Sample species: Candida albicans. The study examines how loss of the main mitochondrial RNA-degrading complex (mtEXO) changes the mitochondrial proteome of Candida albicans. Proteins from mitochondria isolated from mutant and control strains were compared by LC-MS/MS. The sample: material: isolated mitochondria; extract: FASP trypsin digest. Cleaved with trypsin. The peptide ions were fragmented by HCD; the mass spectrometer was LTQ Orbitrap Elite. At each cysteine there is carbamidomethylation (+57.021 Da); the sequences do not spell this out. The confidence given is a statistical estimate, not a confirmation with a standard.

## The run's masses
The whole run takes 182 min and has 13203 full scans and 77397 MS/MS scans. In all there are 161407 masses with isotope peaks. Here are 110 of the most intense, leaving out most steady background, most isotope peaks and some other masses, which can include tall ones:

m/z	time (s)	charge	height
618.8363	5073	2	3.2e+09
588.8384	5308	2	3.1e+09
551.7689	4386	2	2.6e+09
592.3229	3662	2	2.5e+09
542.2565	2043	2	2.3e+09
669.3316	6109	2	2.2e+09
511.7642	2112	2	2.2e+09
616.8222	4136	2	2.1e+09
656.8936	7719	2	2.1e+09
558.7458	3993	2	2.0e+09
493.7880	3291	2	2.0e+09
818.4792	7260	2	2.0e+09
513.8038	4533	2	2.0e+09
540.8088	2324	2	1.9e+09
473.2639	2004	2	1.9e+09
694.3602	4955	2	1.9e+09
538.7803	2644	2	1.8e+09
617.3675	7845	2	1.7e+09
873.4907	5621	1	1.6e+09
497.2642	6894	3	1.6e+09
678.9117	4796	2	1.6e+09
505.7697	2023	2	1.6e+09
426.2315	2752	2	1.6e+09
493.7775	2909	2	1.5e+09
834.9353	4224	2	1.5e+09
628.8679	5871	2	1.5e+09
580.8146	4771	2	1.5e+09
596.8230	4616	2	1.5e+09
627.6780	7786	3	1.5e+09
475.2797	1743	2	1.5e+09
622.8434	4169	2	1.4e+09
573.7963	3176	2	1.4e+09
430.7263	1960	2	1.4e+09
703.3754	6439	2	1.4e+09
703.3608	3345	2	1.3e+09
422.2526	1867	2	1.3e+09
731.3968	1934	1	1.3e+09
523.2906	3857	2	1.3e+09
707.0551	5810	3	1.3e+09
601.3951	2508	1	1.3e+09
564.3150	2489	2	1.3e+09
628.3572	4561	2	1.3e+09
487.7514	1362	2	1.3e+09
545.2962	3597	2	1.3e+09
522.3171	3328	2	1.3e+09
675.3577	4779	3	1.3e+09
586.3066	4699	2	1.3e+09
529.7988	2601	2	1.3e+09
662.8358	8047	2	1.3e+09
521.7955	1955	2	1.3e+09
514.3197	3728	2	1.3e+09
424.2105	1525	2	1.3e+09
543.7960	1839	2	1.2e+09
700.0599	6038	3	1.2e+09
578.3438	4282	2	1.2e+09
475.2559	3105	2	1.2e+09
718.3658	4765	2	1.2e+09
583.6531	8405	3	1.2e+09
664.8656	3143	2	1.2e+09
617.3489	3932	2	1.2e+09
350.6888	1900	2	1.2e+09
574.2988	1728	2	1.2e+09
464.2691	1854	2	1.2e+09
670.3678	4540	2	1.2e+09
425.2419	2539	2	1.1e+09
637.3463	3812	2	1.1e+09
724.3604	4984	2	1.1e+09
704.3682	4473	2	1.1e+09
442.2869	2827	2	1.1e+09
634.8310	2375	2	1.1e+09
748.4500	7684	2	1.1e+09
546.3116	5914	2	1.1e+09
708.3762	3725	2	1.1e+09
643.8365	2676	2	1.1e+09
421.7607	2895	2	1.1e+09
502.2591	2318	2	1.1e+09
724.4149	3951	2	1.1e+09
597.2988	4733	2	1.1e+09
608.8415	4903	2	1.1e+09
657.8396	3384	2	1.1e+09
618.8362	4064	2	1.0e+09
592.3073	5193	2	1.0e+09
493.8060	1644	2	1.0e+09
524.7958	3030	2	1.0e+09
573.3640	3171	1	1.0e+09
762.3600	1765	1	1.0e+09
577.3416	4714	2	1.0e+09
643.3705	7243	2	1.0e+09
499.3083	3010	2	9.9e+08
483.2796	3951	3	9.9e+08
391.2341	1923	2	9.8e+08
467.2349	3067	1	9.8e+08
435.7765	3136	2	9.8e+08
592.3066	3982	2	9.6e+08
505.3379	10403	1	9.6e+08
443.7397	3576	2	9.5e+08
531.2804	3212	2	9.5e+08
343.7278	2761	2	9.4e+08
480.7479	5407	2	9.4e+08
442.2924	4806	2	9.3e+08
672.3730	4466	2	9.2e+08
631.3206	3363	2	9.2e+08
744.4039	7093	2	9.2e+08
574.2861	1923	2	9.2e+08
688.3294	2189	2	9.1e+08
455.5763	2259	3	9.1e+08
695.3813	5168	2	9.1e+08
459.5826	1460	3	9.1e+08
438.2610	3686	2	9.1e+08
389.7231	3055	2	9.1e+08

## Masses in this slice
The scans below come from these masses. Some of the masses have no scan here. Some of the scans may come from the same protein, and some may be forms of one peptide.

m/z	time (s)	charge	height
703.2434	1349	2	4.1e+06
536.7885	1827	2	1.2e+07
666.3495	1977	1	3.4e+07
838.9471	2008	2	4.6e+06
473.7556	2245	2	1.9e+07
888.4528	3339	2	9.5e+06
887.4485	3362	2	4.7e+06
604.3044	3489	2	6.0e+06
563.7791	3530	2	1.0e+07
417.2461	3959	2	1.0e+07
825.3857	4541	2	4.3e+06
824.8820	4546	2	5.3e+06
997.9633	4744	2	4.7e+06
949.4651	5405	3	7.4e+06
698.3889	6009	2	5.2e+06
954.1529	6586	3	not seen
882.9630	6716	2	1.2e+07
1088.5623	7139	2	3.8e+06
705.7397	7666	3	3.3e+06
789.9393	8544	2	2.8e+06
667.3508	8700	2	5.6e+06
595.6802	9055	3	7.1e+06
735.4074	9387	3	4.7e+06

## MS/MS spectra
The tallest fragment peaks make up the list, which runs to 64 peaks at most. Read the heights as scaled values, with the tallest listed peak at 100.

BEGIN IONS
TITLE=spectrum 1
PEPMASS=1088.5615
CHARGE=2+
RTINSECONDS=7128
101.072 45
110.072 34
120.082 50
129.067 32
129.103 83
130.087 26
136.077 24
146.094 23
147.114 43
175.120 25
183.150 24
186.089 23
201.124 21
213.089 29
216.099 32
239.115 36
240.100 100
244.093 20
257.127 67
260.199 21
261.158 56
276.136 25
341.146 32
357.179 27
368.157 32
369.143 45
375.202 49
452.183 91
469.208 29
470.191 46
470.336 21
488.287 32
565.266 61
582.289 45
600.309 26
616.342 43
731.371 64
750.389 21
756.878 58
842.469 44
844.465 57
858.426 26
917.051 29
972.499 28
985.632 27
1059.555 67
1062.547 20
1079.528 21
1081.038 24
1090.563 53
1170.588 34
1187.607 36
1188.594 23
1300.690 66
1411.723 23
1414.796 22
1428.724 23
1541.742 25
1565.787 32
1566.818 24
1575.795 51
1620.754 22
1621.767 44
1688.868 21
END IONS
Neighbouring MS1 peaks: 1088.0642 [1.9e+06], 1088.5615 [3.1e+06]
First choice: QQETLFQLQSQIDQLNNK with an M+1 precursor
Confidence in the match: very strong, 99%
Matched peaks: y1+ at 147.114; y2+ at 261.158; y3+ at 375.202; y4+ at 488.287; y5+ at 616.342; y6+ at 731.371; y7+ at 844.465; y8+ at 972.499; y9+ at 1059.555; y10+ at 1187.607; y11+ at 1300.690; y12+ at 1428.724; y13+ at 1575.795; y14+ at 1688.868; b2+ at 257.127; b5+ at 600.309; y1-H2O+ at 129.103; y1-NH3+ at 130.087; y10-NH3+ at 1170.588; y12-NH3+ at 1411.723; b2-H2O+ at 239.115; b2-NH3+ at 240.100; b3-H2O+ at 368.157; b3-NH3+ at 369.143; b4-H2O+ at 469.208; b4-NH3+ at 470.191; b5-H2O+ at 582.289; b13-H2O+ at 1541.742; a1+ at 101.072; p-NH3++ at 1079.528; int QS at 216.099; int DQ at 244.093; int FQ at 276.136; int QID at 357.179; imm F at 120.082

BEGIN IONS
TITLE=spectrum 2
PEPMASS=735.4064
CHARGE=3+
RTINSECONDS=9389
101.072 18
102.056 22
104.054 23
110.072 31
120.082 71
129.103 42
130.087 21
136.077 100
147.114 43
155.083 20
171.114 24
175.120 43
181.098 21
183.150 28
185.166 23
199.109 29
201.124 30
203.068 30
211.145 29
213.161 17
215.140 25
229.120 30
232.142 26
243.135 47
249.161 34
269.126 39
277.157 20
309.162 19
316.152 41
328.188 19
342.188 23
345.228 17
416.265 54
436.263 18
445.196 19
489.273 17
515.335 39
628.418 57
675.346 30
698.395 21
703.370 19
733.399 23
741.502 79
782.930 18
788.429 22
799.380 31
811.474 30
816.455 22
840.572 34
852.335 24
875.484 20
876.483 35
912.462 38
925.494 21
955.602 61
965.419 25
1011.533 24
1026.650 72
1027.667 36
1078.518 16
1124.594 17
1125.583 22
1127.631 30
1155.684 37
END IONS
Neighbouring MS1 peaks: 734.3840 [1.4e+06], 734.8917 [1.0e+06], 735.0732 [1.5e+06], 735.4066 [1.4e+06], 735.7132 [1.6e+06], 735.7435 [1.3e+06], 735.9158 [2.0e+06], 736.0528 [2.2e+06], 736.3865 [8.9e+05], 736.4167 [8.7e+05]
First choice: ASFNHLELVPGNILYVAFAK with an M+1 precursor
Confidence in the match: strong, 90%
Matched peaks: y1+ at 147.114; y4+ at 436.263; y6+ at 698.395; y7+ at 811.474; b7+ at 799.380; b8+ at 912.462; b9+ at 1011.533; y1-H2O+ at 129.103; y1-NH3+ at 130.087; y2-NH3+ at 201.124; b16-H2O++ at 875.484; int PGN at 269.126; imm E at 102.056; imm H at 110.072; imm F at 120.082; imm Y at 136.077

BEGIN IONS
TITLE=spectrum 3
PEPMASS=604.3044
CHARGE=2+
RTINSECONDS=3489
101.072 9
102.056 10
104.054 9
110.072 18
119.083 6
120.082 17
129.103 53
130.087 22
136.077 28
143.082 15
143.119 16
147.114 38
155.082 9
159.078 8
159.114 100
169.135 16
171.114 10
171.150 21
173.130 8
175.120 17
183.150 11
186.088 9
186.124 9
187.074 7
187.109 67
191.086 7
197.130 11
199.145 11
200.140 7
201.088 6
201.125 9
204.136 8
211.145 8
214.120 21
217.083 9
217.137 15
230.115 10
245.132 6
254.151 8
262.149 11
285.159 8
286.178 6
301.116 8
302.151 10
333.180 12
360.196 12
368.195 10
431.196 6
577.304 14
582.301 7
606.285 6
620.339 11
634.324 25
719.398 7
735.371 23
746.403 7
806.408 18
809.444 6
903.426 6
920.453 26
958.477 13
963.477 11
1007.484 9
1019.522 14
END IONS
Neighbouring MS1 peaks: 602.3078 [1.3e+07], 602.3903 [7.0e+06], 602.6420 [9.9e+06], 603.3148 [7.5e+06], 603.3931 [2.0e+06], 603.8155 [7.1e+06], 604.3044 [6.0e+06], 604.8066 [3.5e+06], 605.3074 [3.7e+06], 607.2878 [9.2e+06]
First choice: LMDEVGISSTR
Confidence in the match: weak, 60%
Matched peaks: y1+ at 175.120; y6+ at 620.339; y7+ at 719.398; y9+ at 963.477; b2+ at 245.132; a2+ at 217.137; imm E at 102.056; imm M at 104.054
Likely interfering peptide: SVVNATGPFADK (2+, m/z 603.31): y1+ at 147.114; b2+ at 187.109; b3+ at 286.178; y3+ at 333.180; y6+ at 634.324; y7+ at 735.371; y8+ at 806.408; y9+ at 920.453; y10+ at 1019.522

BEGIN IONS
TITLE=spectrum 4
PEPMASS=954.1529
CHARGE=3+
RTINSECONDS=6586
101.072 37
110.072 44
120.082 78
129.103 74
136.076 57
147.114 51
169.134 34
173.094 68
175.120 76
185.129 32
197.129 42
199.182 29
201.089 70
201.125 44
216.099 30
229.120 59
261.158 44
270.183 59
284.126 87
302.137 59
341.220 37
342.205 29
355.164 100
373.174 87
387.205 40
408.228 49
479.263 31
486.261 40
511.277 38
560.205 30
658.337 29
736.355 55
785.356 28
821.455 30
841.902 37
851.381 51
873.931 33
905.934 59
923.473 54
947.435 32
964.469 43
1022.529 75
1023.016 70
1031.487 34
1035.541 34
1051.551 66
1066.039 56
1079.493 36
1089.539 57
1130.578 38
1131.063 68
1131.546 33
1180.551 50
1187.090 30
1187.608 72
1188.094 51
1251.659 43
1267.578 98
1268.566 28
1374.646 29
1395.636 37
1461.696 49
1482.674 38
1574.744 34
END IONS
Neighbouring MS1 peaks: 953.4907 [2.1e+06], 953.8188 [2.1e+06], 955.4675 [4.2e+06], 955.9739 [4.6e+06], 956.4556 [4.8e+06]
First choice: AETAILESPTTGIISSHDYTLFHQAR with an M+2 precursor
Confidence in the match: very strong, 99%
Matched peaks: y1+ at 175.120; y4+ at 511.277; y8+ at 1035.541; y12+ at 1461.696; y16++ at 923.473; y18++ at 1022.529; y19++ at 1066.039; b2+ at 201.089; b3+ at 302.137; b4+ at 373.174; b5+ at 486.261; b3-H2O+ at 284.126; b4-H2O+ at 355.164; a2+ at 173.094; imm Q at 101.072; imm H at 110.072; imm F at 120.082; imm Y at 136.076

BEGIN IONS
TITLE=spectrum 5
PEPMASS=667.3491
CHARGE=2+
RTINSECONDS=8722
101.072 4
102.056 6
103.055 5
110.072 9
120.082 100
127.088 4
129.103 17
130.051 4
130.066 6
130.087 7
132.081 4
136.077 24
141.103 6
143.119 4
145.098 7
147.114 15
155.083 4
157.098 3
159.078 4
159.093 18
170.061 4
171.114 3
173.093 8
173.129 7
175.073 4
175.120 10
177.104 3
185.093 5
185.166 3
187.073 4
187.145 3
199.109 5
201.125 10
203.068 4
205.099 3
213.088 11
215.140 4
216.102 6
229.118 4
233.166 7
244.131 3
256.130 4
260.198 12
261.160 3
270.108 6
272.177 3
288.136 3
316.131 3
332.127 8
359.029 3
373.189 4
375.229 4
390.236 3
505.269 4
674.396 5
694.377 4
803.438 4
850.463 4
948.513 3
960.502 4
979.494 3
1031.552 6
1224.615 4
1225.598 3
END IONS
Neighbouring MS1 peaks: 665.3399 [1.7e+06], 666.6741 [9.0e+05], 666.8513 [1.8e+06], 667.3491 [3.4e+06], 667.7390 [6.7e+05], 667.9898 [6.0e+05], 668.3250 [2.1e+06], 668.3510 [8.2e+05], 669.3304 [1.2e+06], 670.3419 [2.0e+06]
First choice: FGPDLEWLDIK with an M+1 precursor
Confidence in the match: very strong, 99%
Matched peaks: y1+ at 147.114; y2+ at 260.198; y3+ at 375.229; y5+ at 674.396; y6+ at 803.438; y8+ at 1031.552; b2+ at 205.099; y1-H2O+ at 129.103; y1-NH3+ at 130.087; a2+ at 177.104; imm E at 102.056; imm F at 120.082; imm W at 159.093

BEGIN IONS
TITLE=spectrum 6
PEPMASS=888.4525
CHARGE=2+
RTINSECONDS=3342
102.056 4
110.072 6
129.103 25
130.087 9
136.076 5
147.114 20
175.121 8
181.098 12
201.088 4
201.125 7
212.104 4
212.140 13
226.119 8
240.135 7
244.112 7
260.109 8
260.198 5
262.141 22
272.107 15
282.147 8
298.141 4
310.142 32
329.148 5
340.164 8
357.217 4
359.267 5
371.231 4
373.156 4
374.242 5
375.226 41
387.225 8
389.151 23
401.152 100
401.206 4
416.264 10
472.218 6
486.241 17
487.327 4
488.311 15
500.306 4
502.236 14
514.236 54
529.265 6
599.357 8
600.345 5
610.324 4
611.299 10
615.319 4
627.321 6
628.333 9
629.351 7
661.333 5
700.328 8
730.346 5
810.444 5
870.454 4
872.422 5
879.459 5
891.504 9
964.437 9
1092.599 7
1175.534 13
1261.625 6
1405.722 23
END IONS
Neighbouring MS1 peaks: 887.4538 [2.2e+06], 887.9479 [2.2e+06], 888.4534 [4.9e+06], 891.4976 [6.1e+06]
First choice: RAEDIDYTPNPQNLK with an M+2 precursor
Confidence in the match: very strong, 99%
Matched peaks: y1+ at 147.114; y2+ at 260.198; y3+ at 374.242; y5+ at 599.357; y7+ at 810.444; b4+ at 472.218; b6+ at 700.328; b8+ at 964.437; b10+ at 1175.534; y1-H2O+ at 129.103; y1-NH3+ at 130.087; y3-NH3+ at 357.217; y9-NH3++ at 529.265; b3-NH3+ at 340.164; imm E at 102.056; imm Y at 136.076

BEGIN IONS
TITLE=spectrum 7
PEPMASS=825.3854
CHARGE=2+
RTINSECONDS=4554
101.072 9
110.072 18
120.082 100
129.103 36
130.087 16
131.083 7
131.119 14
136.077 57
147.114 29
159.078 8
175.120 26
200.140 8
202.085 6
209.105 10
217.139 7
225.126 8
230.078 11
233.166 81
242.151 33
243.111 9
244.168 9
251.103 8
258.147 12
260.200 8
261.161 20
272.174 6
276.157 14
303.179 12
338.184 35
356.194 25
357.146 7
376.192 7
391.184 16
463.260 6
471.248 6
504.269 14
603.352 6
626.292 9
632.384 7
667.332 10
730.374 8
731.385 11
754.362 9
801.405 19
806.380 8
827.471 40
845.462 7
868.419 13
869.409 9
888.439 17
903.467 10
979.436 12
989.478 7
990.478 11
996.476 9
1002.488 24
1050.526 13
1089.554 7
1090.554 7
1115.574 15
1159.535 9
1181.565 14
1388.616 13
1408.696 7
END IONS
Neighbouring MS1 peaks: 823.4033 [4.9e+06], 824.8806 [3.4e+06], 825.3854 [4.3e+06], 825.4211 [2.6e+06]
First choice: FIDNYQNSYLDEK with an M+1 precursor
Confidence in the match: very strong, 99%
Matched peaks: y1+ at 147.114; y2+ at 276.157; y3+ at 391.184; y4+ at 504.269; y5+ at 667.332; y6+ at 754.362; y7+ at 868.419; y8+ at 996.476; y9+ at 1159.535; y11+ at 1388.616; b2+ at 261.161; b3+ at 376.192; y1-H2O+ at 129.103; y1-NH3+ at 130.087; y2-H2O+ at 258.147; y8-NH3+ at 979.436; a2+ at 233.166; int NS at 202.085; int DN at 230.078; int QN at 243.111; int SY at 251.103; imm Q at 101.072; imm F at 120.082; imm Y at 136.077

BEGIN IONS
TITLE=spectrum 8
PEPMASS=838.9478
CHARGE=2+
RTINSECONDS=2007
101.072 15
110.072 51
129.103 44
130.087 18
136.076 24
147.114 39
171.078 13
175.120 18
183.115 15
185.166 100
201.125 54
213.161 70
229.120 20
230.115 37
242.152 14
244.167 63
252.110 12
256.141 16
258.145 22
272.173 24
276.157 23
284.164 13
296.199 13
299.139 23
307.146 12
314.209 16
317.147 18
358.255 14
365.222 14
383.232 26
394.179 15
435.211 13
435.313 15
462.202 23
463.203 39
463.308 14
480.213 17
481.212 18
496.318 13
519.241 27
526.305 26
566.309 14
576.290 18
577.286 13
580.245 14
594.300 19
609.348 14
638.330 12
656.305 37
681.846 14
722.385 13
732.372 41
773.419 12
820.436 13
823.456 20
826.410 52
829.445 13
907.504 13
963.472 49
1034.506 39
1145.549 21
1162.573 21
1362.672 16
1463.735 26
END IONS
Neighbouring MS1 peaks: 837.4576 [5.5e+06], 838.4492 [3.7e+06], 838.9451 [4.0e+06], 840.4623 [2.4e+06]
First choice: LVTSLQAHGIHNEEK with an M+1 precursor
Confidence in the match: very strong, 99%
Matched peaks: y1+ at 147.114; y2+ at 276.157; y4+ at 519.241; y5+ at 656.305; y7+ at 826.410; y8+ at 963.472; y9+ at 1034.506; y10+ at 1162.573; y11++ at 638.330; y12+ at 1362.672; y12++ at 681.846; y13+ at 1463.735; y13++ at 732.372; b2+ at 213.161; b3+ at 314.209; b9+ at 907.504; y1-H2O+ at 129.103; y1-NH3+ at 130.087; y2-H2O+ at 258.145; y10-NH3+ at 1145.549; b3-H2O+ at 296.199; b4-H2O+ at 383.232; b5-H2O+ at 496.318; a2+ at 185.166; p-H2O++ at 829.445; int VT-H2O at 183.115; int VT at 201.125; int LQ at 242.152; int HN at 252.110; imm Q at 101.072; imm H at 110.072

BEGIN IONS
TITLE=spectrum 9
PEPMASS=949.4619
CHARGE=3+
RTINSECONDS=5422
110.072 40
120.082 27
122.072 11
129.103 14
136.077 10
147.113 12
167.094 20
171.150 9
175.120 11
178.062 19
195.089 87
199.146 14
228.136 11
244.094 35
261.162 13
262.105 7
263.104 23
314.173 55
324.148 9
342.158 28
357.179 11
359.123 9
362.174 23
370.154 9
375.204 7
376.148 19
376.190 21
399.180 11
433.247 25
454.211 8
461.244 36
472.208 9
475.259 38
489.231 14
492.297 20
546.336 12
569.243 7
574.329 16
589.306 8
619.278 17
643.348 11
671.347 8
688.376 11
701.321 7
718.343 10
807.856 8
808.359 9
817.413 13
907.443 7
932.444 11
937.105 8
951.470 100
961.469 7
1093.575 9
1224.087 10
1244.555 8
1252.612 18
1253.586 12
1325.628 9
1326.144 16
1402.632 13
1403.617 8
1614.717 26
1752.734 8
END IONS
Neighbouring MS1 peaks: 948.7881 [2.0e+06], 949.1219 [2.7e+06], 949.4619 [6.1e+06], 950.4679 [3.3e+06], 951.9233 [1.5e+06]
First choice: GHFGPLNTVAVHPDGTGYSSGGEDGFIR with an M+2 precursor
Confidence in the match: moderate, 65%
Close rivals: GHFGPLN(deam)TVAVHPDGTGYSSGGEDGFIR with an M+1 precursor - very weak, 20%
Deamidation and a 13C precursor both add about 1 Da.
Matched peaks for the leading candidate: y1+ at 175.120; y4+ at 492.297; y12+ at 1244.555; y14+ at 1402.632; y16+ at 1614.717; y16++ at 807.856; y26++ at 1325.628; b2+ at 195.089; b3+ at 342.158; b4+ at 399.180; b11+ at 1093.575; y5-H2O+ at 589.306; b3-H2O+ at 324.148; a2+ at 167.094; int GGE at 244.094; int GGED at 359.123; imm H at 110.072; imm F at 120.082; imm Y at 136.077; y16++ isotope at 808.359

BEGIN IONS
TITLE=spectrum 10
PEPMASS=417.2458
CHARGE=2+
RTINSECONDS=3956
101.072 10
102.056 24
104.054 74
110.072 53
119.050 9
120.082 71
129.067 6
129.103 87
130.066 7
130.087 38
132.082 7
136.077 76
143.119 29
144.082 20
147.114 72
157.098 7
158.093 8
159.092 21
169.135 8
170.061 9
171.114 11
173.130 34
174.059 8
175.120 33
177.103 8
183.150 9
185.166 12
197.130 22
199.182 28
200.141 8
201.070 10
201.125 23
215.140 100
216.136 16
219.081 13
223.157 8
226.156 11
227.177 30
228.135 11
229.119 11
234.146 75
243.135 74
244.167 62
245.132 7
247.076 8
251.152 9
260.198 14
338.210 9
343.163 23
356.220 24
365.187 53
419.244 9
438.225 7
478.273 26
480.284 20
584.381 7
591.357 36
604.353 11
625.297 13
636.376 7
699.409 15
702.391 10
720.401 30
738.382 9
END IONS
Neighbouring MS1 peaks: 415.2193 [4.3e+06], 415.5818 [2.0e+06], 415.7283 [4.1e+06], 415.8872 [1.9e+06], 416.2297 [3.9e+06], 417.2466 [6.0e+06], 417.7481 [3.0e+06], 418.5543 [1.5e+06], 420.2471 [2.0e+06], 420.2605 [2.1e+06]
First choice: IELLMSK
Confidence in the match: strong, 90%
Close rivals: LELLMSK - very weak, 5%
The sequence fits with Ile and with Leu.
Matched peaks for the leading candidate: y1+ at 147.114; y2+ at 234.146; y3+ at 365.187; y4+ at 478.273; y5+ at 591.357; y6+ at 720.401; b2+ at 243.135; b3+ at 356.220; y1-H2O+ at 129.103; y1-NH3+ at 130.087; y2-H2O+ at 216.136; y6-H2O+ at 702.391; b3-H2O+ at 338.210; a2+ at 215.140; imm E at 102.056; imm M at 104.054

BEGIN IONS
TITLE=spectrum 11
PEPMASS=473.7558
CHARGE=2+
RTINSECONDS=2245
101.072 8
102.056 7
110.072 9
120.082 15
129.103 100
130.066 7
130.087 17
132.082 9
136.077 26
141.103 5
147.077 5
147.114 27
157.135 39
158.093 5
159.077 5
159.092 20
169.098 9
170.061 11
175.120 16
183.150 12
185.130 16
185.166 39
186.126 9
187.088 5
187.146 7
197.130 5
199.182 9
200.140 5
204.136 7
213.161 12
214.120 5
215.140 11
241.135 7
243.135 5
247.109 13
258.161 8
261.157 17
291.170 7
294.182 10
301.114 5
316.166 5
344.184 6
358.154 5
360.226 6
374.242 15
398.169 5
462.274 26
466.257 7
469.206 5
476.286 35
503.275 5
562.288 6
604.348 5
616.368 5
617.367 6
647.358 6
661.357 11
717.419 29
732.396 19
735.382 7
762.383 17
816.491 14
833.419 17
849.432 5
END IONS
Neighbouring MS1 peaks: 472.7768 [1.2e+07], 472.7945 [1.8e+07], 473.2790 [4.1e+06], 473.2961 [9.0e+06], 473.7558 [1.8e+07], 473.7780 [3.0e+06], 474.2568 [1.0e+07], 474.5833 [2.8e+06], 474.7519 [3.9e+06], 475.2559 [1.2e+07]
First choice: WVVAQTDK
Confidence in the match: moderate, 80%
Matched peaks: y1+ at 147.114; y5+ at 562.288; y6+ at 661.357; y1-H2O+ at 129.103; y1-NH3+ at 130.087; a2+ at 258.161; imm Q at 101.072; imm W at 159.092
Likely interfering peptide: KVTLELGGK (2+, m/z 472.79): y2+ at 204.136; y3+ at 261.157; y4+ at 374.242; y6+ at 616.368; y7+ at 717.419

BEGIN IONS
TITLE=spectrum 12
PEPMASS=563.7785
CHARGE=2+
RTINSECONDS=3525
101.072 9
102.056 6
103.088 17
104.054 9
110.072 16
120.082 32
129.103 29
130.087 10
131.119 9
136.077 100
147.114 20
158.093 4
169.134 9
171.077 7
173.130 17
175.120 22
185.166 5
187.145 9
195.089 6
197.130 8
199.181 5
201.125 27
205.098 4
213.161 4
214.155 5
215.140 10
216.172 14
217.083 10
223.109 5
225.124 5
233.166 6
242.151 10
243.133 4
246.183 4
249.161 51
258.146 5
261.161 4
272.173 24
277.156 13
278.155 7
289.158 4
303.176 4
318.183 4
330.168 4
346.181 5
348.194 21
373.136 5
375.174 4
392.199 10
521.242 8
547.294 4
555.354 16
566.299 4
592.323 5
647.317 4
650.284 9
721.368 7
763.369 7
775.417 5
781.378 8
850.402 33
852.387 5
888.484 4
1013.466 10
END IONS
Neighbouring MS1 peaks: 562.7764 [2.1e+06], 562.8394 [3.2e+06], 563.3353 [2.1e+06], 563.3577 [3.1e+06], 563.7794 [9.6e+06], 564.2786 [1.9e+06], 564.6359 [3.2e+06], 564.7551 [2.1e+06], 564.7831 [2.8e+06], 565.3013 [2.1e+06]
First choice: IYSLEENMK
Confidence in the match: very strong, 99%
Matched peaks: y1+ at 147.114; y2+ at 278.155; y3+ at 392.199; y4+ at 521.242; y5+ at 650.284; y6+ at 763.369; y7+ at 850.402; y8+ at 1013.466; b2+ at 277.156; y1-H2O+ at 129.103; y1-NH3+ at 130.087; y3-NH3+ at 375.174; b3-H2O+ at 346.181; a2+ at 249.161; int SLE at 330.168; int EEN at 373.136; imm E at 102.056; imm M at 104.054; imm Y at 136.077

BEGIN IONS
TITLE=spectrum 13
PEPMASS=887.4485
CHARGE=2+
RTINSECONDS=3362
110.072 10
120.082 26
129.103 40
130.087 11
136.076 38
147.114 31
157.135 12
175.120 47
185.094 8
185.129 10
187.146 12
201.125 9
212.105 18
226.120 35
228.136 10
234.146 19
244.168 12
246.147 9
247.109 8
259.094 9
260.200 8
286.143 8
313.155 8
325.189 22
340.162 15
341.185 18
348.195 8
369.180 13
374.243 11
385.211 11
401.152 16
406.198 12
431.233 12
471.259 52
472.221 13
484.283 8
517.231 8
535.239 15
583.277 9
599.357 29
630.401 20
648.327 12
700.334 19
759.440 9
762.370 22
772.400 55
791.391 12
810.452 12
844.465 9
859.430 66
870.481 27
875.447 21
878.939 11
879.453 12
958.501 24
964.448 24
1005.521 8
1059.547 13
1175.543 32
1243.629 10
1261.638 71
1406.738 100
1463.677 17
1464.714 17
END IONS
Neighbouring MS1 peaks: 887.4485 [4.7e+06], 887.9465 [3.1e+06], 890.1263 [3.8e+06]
First choice: RAEDIDYTPNPQNLK
Confidence in the match: very strong, 99%
Matched peaks: y1+ at 147.114; y2+ at 260.200; y3+ at 374.243; y5+ at 599.357; y7+ at 810.452; b4+ at 472.221; b6+ at 700.334; b8+ at 964.448; b10+ at 1175.543; y1-H2O+ at 129.103; y1-NH3+ at 130.087; b3-NH3+ at 340.162; p-NH3++ at 878.939; imm Y at 136.076

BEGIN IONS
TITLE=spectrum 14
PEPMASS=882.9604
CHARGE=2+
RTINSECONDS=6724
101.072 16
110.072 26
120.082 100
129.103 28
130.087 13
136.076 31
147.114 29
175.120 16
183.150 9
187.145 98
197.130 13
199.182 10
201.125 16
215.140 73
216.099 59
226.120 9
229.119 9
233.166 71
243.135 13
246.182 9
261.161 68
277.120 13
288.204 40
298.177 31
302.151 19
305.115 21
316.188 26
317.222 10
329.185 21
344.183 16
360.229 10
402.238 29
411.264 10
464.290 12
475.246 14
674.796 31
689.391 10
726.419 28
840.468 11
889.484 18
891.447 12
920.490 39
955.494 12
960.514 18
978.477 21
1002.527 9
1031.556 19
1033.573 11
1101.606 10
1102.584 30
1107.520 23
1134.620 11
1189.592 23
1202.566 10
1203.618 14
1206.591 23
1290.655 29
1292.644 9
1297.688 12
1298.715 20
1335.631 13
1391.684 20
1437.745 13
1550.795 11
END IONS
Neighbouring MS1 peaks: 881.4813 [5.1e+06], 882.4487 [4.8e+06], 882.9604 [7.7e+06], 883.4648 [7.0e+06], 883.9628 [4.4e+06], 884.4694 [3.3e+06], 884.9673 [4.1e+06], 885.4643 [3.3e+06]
First choice: FLITTSFDNPNLGPTK
Confidence in the match: strong, 90%
Matched peaks: y1+ at 147.114; y4+ at 402.238; y7+ at 726.419; y8+ at 840.468; y9+ at 955.494; y11+ at 1189.592; y13+ at 1391.684; b2+ at 261.161; y1-H2O+ at 129.103; y1-NH3+ at 130.087; a2+ at 233.166; int ITT-H2O at 298.177; int ITT at 316.188; imm F at 120.082

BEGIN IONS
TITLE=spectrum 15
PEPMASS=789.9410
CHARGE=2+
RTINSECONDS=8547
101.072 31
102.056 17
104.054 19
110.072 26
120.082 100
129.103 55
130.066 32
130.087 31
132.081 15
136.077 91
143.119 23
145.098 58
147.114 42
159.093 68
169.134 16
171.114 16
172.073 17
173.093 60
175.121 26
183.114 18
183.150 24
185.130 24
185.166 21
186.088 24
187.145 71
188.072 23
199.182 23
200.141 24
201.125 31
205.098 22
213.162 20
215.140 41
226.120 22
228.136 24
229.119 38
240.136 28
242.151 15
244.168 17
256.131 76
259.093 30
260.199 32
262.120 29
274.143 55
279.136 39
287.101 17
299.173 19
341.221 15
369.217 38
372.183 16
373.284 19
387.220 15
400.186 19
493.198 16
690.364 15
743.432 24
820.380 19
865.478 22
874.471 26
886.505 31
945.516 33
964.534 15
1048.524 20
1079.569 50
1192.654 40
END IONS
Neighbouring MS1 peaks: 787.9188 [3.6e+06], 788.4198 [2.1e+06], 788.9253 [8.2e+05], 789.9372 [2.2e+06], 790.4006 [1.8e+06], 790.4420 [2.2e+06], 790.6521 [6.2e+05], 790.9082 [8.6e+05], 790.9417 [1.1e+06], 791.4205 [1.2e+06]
First choice: TATLIDVDTFEILK
Confidence in the match: very strong, 99%
Matched peaks: y1+ at 147.114; y2+ at 260.199; y3+ at 373.284; y7+ at 865.478; y8+ at 964.534; y9+ at 1079.569; y10+ at 1192.654; b2+ at 173.093; b3+ at 274.143; y1-H2O+ at 129.103; y1-NH3+ at 130.087; b3-H2O+ at 256.131; b4-H2O+ at 369.217; a2+ at 145.098; int DTFE at 493.198; imm E at 102.056; imm F at 120.082

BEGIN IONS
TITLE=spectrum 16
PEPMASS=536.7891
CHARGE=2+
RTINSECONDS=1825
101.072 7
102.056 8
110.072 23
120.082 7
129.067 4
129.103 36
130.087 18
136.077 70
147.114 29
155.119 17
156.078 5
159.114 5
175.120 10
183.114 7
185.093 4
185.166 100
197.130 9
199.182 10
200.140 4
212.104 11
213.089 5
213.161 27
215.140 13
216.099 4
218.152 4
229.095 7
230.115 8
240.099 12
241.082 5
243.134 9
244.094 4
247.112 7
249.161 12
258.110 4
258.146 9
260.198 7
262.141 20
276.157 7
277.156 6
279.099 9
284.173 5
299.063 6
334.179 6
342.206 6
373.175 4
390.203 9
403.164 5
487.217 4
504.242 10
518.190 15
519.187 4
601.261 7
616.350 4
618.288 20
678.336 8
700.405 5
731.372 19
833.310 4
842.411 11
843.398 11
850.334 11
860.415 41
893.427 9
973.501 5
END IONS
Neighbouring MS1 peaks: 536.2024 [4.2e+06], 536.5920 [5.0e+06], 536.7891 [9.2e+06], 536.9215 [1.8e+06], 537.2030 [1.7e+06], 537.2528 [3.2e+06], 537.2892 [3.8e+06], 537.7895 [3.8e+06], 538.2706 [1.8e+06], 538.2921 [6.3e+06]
First choice: VIEINNNEK
Confidence in the match: very strong, 99%
Matched peaks: y1+ at 147.114; y2+ at 276.157; y3+ at 390.203; y4+ at 504.242; y5+ at 618.288; y6+ at 731.372; y7+ at 860.415; y8+ at 973.501; b2+ at 213.161; b3+ at 342.206; y1-H2O+ at 129.103; y1-NH3+ at 130.087; y2-H2O+ at 258.146; y3-NH3+ at 373.175; y4-NH3+ at 487.217; y5-NH3+ at 601.261; y7-H2O+ at 842.411; y7-NH3+ at 843.398; a2+ at 185.166; int IE-CO at 215.140; int NE-CO at 216.099; int NN at 229.095; int IE at 243.134; int NE at 244.094; imm E at 102.056

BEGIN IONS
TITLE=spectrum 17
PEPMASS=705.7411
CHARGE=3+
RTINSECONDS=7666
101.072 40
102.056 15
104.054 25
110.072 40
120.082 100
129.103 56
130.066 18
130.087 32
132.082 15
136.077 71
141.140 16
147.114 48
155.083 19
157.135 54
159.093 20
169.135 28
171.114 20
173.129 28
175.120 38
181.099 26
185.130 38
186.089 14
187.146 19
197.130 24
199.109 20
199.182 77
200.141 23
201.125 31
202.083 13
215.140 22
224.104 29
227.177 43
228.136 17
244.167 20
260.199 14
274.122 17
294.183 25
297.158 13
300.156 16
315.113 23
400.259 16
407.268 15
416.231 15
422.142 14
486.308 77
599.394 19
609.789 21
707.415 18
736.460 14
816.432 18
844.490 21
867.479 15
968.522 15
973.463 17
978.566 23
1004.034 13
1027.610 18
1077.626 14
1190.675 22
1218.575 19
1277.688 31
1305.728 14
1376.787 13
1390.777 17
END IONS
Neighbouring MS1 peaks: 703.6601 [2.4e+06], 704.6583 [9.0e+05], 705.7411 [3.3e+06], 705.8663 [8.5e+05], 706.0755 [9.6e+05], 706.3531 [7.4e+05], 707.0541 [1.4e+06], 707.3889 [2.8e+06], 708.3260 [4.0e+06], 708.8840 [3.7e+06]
First choice: ILSNPTLADLVNQHIPTIR
Confidence in the match: very strong, 99%
Matched peaks: y1+ at 175.120; y4+ at 486.308; y5+ at 599.394; y6+ at 736.460; y8+ at 978.566; y9+ at 1077.626; y11+ at 1305.728; y12+ at 1376.787; y15++ at 844.490; b2+ at 227.177; a2+ at 199.182; int LAD at 300.156; imm Q at 101.072; imm H at 110.072

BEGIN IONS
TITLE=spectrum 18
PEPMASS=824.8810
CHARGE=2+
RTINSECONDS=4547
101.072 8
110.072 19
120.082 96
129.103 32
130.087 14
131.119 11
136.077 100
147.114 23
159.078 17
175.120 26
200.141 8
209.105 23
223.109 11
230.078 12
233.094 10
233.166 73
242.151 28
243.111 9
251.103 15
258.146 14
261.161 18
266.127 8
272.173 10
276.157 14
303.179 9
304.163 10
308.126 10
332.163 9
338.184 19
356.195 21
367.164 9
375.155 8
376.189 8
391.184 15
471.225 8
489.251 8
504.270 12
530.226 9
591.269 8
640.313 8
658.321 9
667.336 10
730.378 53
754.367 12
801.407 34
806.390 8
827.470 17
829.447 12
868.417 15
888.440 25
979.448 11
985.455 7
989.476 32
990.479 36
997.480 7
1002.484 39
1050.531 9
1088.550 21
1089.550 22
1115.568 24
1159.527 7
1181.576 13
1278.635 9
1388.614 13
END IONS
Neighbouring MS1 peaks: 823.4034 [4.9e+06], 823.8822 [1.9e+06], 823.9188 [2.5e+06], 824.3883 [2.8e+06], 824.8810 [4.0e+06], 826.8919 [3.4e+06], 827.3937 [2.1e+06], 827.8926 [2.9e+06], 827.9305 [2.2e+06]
First choice: FIDNYQNSYLDEK
Confidence in the match: very strong, 99%
Matched peaks: y1+ at 147.114; y2+ at 276.157; y3+ at 391.184; y4+ at 504.270; y5+ at 667.336; y6+ at 754.367; y7+ at 868.417; y9+ at 1159.527; y11+ at 1388.614; b2+ at 261.161; b3+ at 376.189; y1-H2O+ at 129.103; y1-NH3+ at 130.087; y2-H2O+ at 258.146; y8-NH3+ at 979.448; a2+ at 233.166; imm Q at 101.072; imm F at 120.082; imm Y at 136.077

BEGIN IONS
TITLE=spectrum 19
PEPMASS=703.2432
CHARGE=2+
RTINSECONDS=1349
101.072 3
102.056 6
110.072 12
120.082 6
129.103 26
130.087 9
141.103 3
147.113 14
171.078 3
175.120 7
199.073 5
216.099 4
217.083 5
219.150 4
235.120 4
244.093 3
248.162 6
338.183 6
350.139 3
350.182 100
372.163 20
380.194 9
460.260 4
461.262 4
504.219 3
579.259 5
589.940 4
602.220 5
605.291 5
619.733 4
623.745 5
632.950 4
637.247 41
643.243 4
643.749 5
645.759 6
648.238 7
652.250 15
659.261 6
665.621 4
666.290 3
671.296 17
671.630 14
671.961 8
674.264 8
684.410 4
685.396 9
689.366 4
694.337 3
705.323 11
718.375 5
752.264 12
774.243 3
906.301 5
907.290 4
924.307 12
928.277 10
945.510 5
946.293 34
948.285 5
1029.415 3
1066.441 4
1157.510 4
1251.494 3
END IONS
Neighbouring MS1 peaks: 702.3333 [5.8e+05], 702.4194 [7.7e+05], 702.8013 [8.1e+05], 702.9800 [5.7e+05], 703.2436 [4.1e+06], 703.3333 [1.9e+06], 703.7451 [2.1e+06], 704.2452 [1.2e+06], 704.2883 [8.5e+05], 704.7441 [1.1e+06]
First choice: unknown

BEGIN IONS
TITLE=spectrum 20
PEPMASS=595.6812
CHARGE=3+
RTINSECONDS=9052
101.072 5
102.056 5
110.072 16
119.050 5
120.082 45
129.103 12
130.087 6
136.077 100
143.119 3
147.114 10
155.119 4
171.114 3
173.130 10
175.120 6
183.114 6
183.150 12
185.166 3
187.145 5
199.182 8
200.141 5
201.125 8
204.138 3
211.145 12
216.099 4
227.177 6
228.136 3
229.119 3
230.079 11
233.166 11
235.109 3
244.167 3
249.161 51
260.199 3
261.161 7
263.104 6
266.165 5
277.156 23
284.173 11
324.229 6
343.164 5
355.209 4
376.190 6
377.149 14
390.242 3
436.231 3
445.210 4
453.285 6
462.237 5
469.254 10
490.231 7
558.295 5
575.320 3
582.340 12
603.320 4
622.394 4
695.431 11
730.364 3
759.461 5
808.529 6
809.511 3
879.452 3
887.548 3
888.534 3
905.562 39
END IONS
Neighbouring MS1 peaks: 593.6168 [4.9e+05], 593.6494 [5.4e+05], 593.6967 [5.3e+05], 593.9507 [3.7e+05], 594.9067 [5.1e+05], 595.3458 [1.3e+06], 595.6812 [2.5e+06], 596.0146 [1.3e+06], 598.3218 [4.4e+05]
First choice: YLLFDNLPLIINAHK with an M+1 precursor
Confidence in the match: very strong, 99%
Matched peaks: y1+ at 147.114; y2+ at 284.173; y3+ at 355.209; y4+ at 469.254; y5+ at 582.340; y6+ at 695.431; y8+ at 905.562; y8++ at 453.285; b2+ at 277.156; b3+ at 390.242; y1-H2O+ at 129.103; y1-NH3+ at 130.087; y2-H2O+ at 266.165; y8-NH3+ at 888.534; a2+ at 249.161; int LP-CO at 183.150; int LL-CO at 199.182; int NL-CO at 200.141; int LP at 211.145; int LL at 227.177; int NL at 228.136; int DN at 230.079; int LF-CO at 233.166; int FD-CO at 235.109; int LF at 261.161; int FD at 263.104; int LPL at 324.229; int DNL at 343.164; int LFD at 376.190; int FDN at 377.149; int INAH at 436.231; int LFDN at 490.231; int PLIINA at 622.394; imm H at 110.072; imm F at 120.082; imm Y at 136.077

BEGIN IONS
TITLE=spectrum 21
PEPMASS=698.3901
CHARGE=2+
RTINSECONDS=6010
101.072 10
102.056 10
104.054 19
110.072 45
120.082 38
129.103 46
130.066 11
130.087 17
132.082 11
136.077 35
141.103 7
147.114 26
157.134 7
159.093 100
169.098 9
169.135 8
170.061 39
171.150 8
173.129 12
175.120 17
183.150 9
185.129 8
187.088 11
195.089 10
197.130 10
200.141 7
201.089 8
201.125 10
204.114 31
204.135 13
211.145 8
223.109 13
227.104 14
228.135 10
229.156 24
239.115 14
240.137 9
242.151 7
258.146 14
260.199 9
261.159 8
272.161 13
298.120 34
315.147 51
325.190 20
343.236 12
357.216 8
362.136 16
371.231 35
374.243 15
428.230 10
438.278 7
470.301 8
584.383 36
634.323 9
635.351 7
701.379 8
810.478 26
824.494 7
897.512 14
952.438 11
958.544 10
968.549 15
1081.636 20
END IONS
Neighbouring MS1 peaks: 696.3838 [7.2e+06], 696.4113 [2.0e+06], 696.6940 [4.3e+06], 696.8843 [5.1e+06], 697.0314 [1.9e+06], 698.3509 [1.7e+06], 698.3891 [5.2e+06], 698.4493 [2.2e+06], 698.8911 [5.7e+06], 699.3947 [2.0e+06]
First choice: WQLASPEPINIK
Confidence in the match: very strong, 99%
Matched peaks: y1+ at 147.114; y2+ at 260.199; y3+ at 374.243; y5+ at 584.383; y6++ at 357.216; y7+ at 810.478; y8+ at 897.512; y9+ at 968.549; y10+ at 1081.636; b2+ at 315.147; b3+ at 428.230; y1-H2O+ at 129.103; y1-NH3+ at 130.087; y4-NH3+ at 470.301; b2-NH3+ at 298.120; int LAS at 272.161; int PIN at 325.190; int PINI at 438.278; imm Q at 101.072; imm E at 102.056; imm W at 159.093

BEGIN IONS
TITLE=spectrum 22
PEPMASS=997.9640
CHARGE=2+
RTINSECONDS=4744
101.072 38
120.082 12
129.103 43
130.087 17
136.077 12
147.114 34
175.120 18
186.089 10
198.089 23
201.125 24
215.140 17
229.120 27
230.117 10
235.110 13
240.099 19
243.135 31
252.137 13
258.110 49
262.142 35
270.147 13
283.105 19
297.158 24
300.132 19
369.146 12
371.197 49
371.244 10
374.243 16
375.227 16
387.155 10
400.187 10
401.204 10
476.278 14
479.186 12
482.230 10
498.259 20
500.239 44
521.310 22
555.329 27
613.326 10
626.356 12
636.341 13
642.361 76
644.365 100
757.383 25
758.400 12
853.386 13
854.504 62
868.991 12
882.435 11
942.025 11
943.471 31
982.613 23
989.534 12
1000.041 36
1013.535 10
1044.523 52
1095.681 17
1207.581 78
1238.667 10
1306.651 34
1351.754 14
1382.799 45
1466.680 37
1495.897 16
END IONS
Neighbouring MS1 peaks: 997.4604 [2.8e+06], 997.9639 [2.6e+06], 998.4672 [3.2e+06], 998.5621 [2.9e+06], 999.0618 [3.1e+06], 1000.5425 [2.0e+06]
First choice: VENGQCVYTWDSPSPVR with an M+1 precursor
Confidence in the match: very strong, 99%
Matched peaks: y1+ at 175.120; y3+ at 371.244; y5+ at 555.329; y6+ at 642.361; y7+ at 757.383; y8+ at 943.471; y9+ at 1044.523; y10+ at 1207.581; y11+ at 1306.651; y12+ at 1466.680; b2+ at 229.120; b4+ at 400.187; a2+ at 201.125; int NGQ at 300.132; int DSPS at 387.155; imm Q at 101.072; imm Y at 136.077

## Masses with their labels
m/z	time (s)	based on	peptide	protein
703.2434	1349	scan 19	no label	-
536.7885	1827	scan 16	VIEINNNEK	SUN domain-containing protein (Q5AF43)
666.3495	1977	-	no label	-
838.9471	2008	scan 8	LVTSLQAHGIHNEEK with an M+1 precursor	TIF34
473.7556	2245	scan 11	WVVAQTDK (uncertain)	L-2-hydroxyglutarate dehydrogenase, mitochondrial (A0A1D8PDW7), if the peptide is right
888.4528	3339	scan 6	RAEDIDYTPNPQNLK with an M+2 precursor	L-2-hydroxyglutarate dehydrogenase, mitochondrial (A0A1D8PDW7)
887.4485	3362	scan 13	RAEDIDYTPNPQNLK	L-2-hydroxyglutarate dehydrogenase, mitochondrial (A0A1D8PDW7)
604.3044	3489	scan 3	LMDEVGISSTR (uncertain)	Pumilio-family RNA binding repeat protein (A0A8H6F1L0), if the peptide is right
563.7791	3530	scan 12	IYSLEENMK	L-2-hydroxyglutarate dehydrogenase, mitochondrial (A0A1D8PDW7)
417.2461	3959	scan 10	IELLMSK	Pumilio-family RNA binding repeat protein (A0A8H6F1L0)
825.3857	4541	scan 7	FIDNYQNSYLDEK with an M+1 precursor	SUN domain-containing protein (Q5AF43)
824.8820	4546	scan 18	FIDNYQNSYLDEK	SUN domain-containing protein (Q5AF43)
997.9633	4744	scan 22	VENGQCVYTWDSPSPVR with an M+1 precursor	TIF34
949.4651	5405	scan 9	GHFGPLNTVAVHPDGTGYSSGGEDGFIR with an M+2 precursor (uncertain)	TIF34
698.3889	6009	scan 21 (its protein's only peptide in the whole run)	WQLASPEPINIK	SIN4 (rests on one peptide)
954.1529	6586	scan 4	AETAILESPTTGIISSHDYTLFHQAR with an M+2 precursor	L-2-hydroxyglutarate dehydrogenase, mitochondrial (A0A1D8PDW7)
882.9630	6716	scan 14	FLITTSFDNPNLGPTK	Pumilio-family RNA binding repeat protein (A0A8H6F1L0)
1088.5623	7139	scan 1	QQETLFQLQSQIDQLNNK with an M+1 precursor	SUN domain-containing protein (Q5AF43)
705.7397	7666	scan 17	ILSNPTLADLVNQHIPTIR	Pumilio-family RNA binding repeat protein (A0A8H6F1L0)
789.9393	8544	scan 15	TATLIDVDTFEILK	TIF34
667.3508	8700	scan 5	FGPDLEWLDIK with an M+1 precursor	L-2-hydroxyglutarate dehydrogenase, mitochondrial (A0A1D8PDW7)
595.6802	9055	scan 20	YLLFDNLPLIINAHK with an M+1 precursor	Pumilio-family RNA binding repeat protein (A0A8H6F1L0)
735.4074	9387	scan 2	ASFNHLELVPGNILYVAFAK with an M+1 precursor	Pumilio-family RNA binding repeat protein (A0A8H6F1L0)

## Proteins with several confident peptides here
- Scans 1, 7, 16 and 18: 3 peptides of SUN domain-containing protein (CAALFM_C402400CA, Q5AF43). These scans cover residues 333-350, 406-418 and 769-777 of its 804 residues.
- Scans 2, 10, 14, 17 and 20: 5 peptides of Pumilio-family RNA binding repeat protein (FOB64_006678, A0A8H6F1L0). These scans cover residues 182-212, 257-276, 626-632 and 699-717 of its 919 residues. Scan 3 may belong here too.
- Scans 4, 5, 6, 12 and 13: 4 peptides of L-2-hydroxyglutarate dehydrogenase, mitochondrial (CAALFM_C106720CA, A0A1D8PDW7). These scans cover residues 153-178, 295-320 and 349-357 of its 400 residues. Scan 11 may belong here too.
- Scans 8, 9, 15 and 22: 4 peptides of Eukaryotic translation initiation factor 3 subunit I (TIF34, Q5AI86). These scans cover residues 81-97, 185-199, 224-237 and 296-323 of its 350 residues.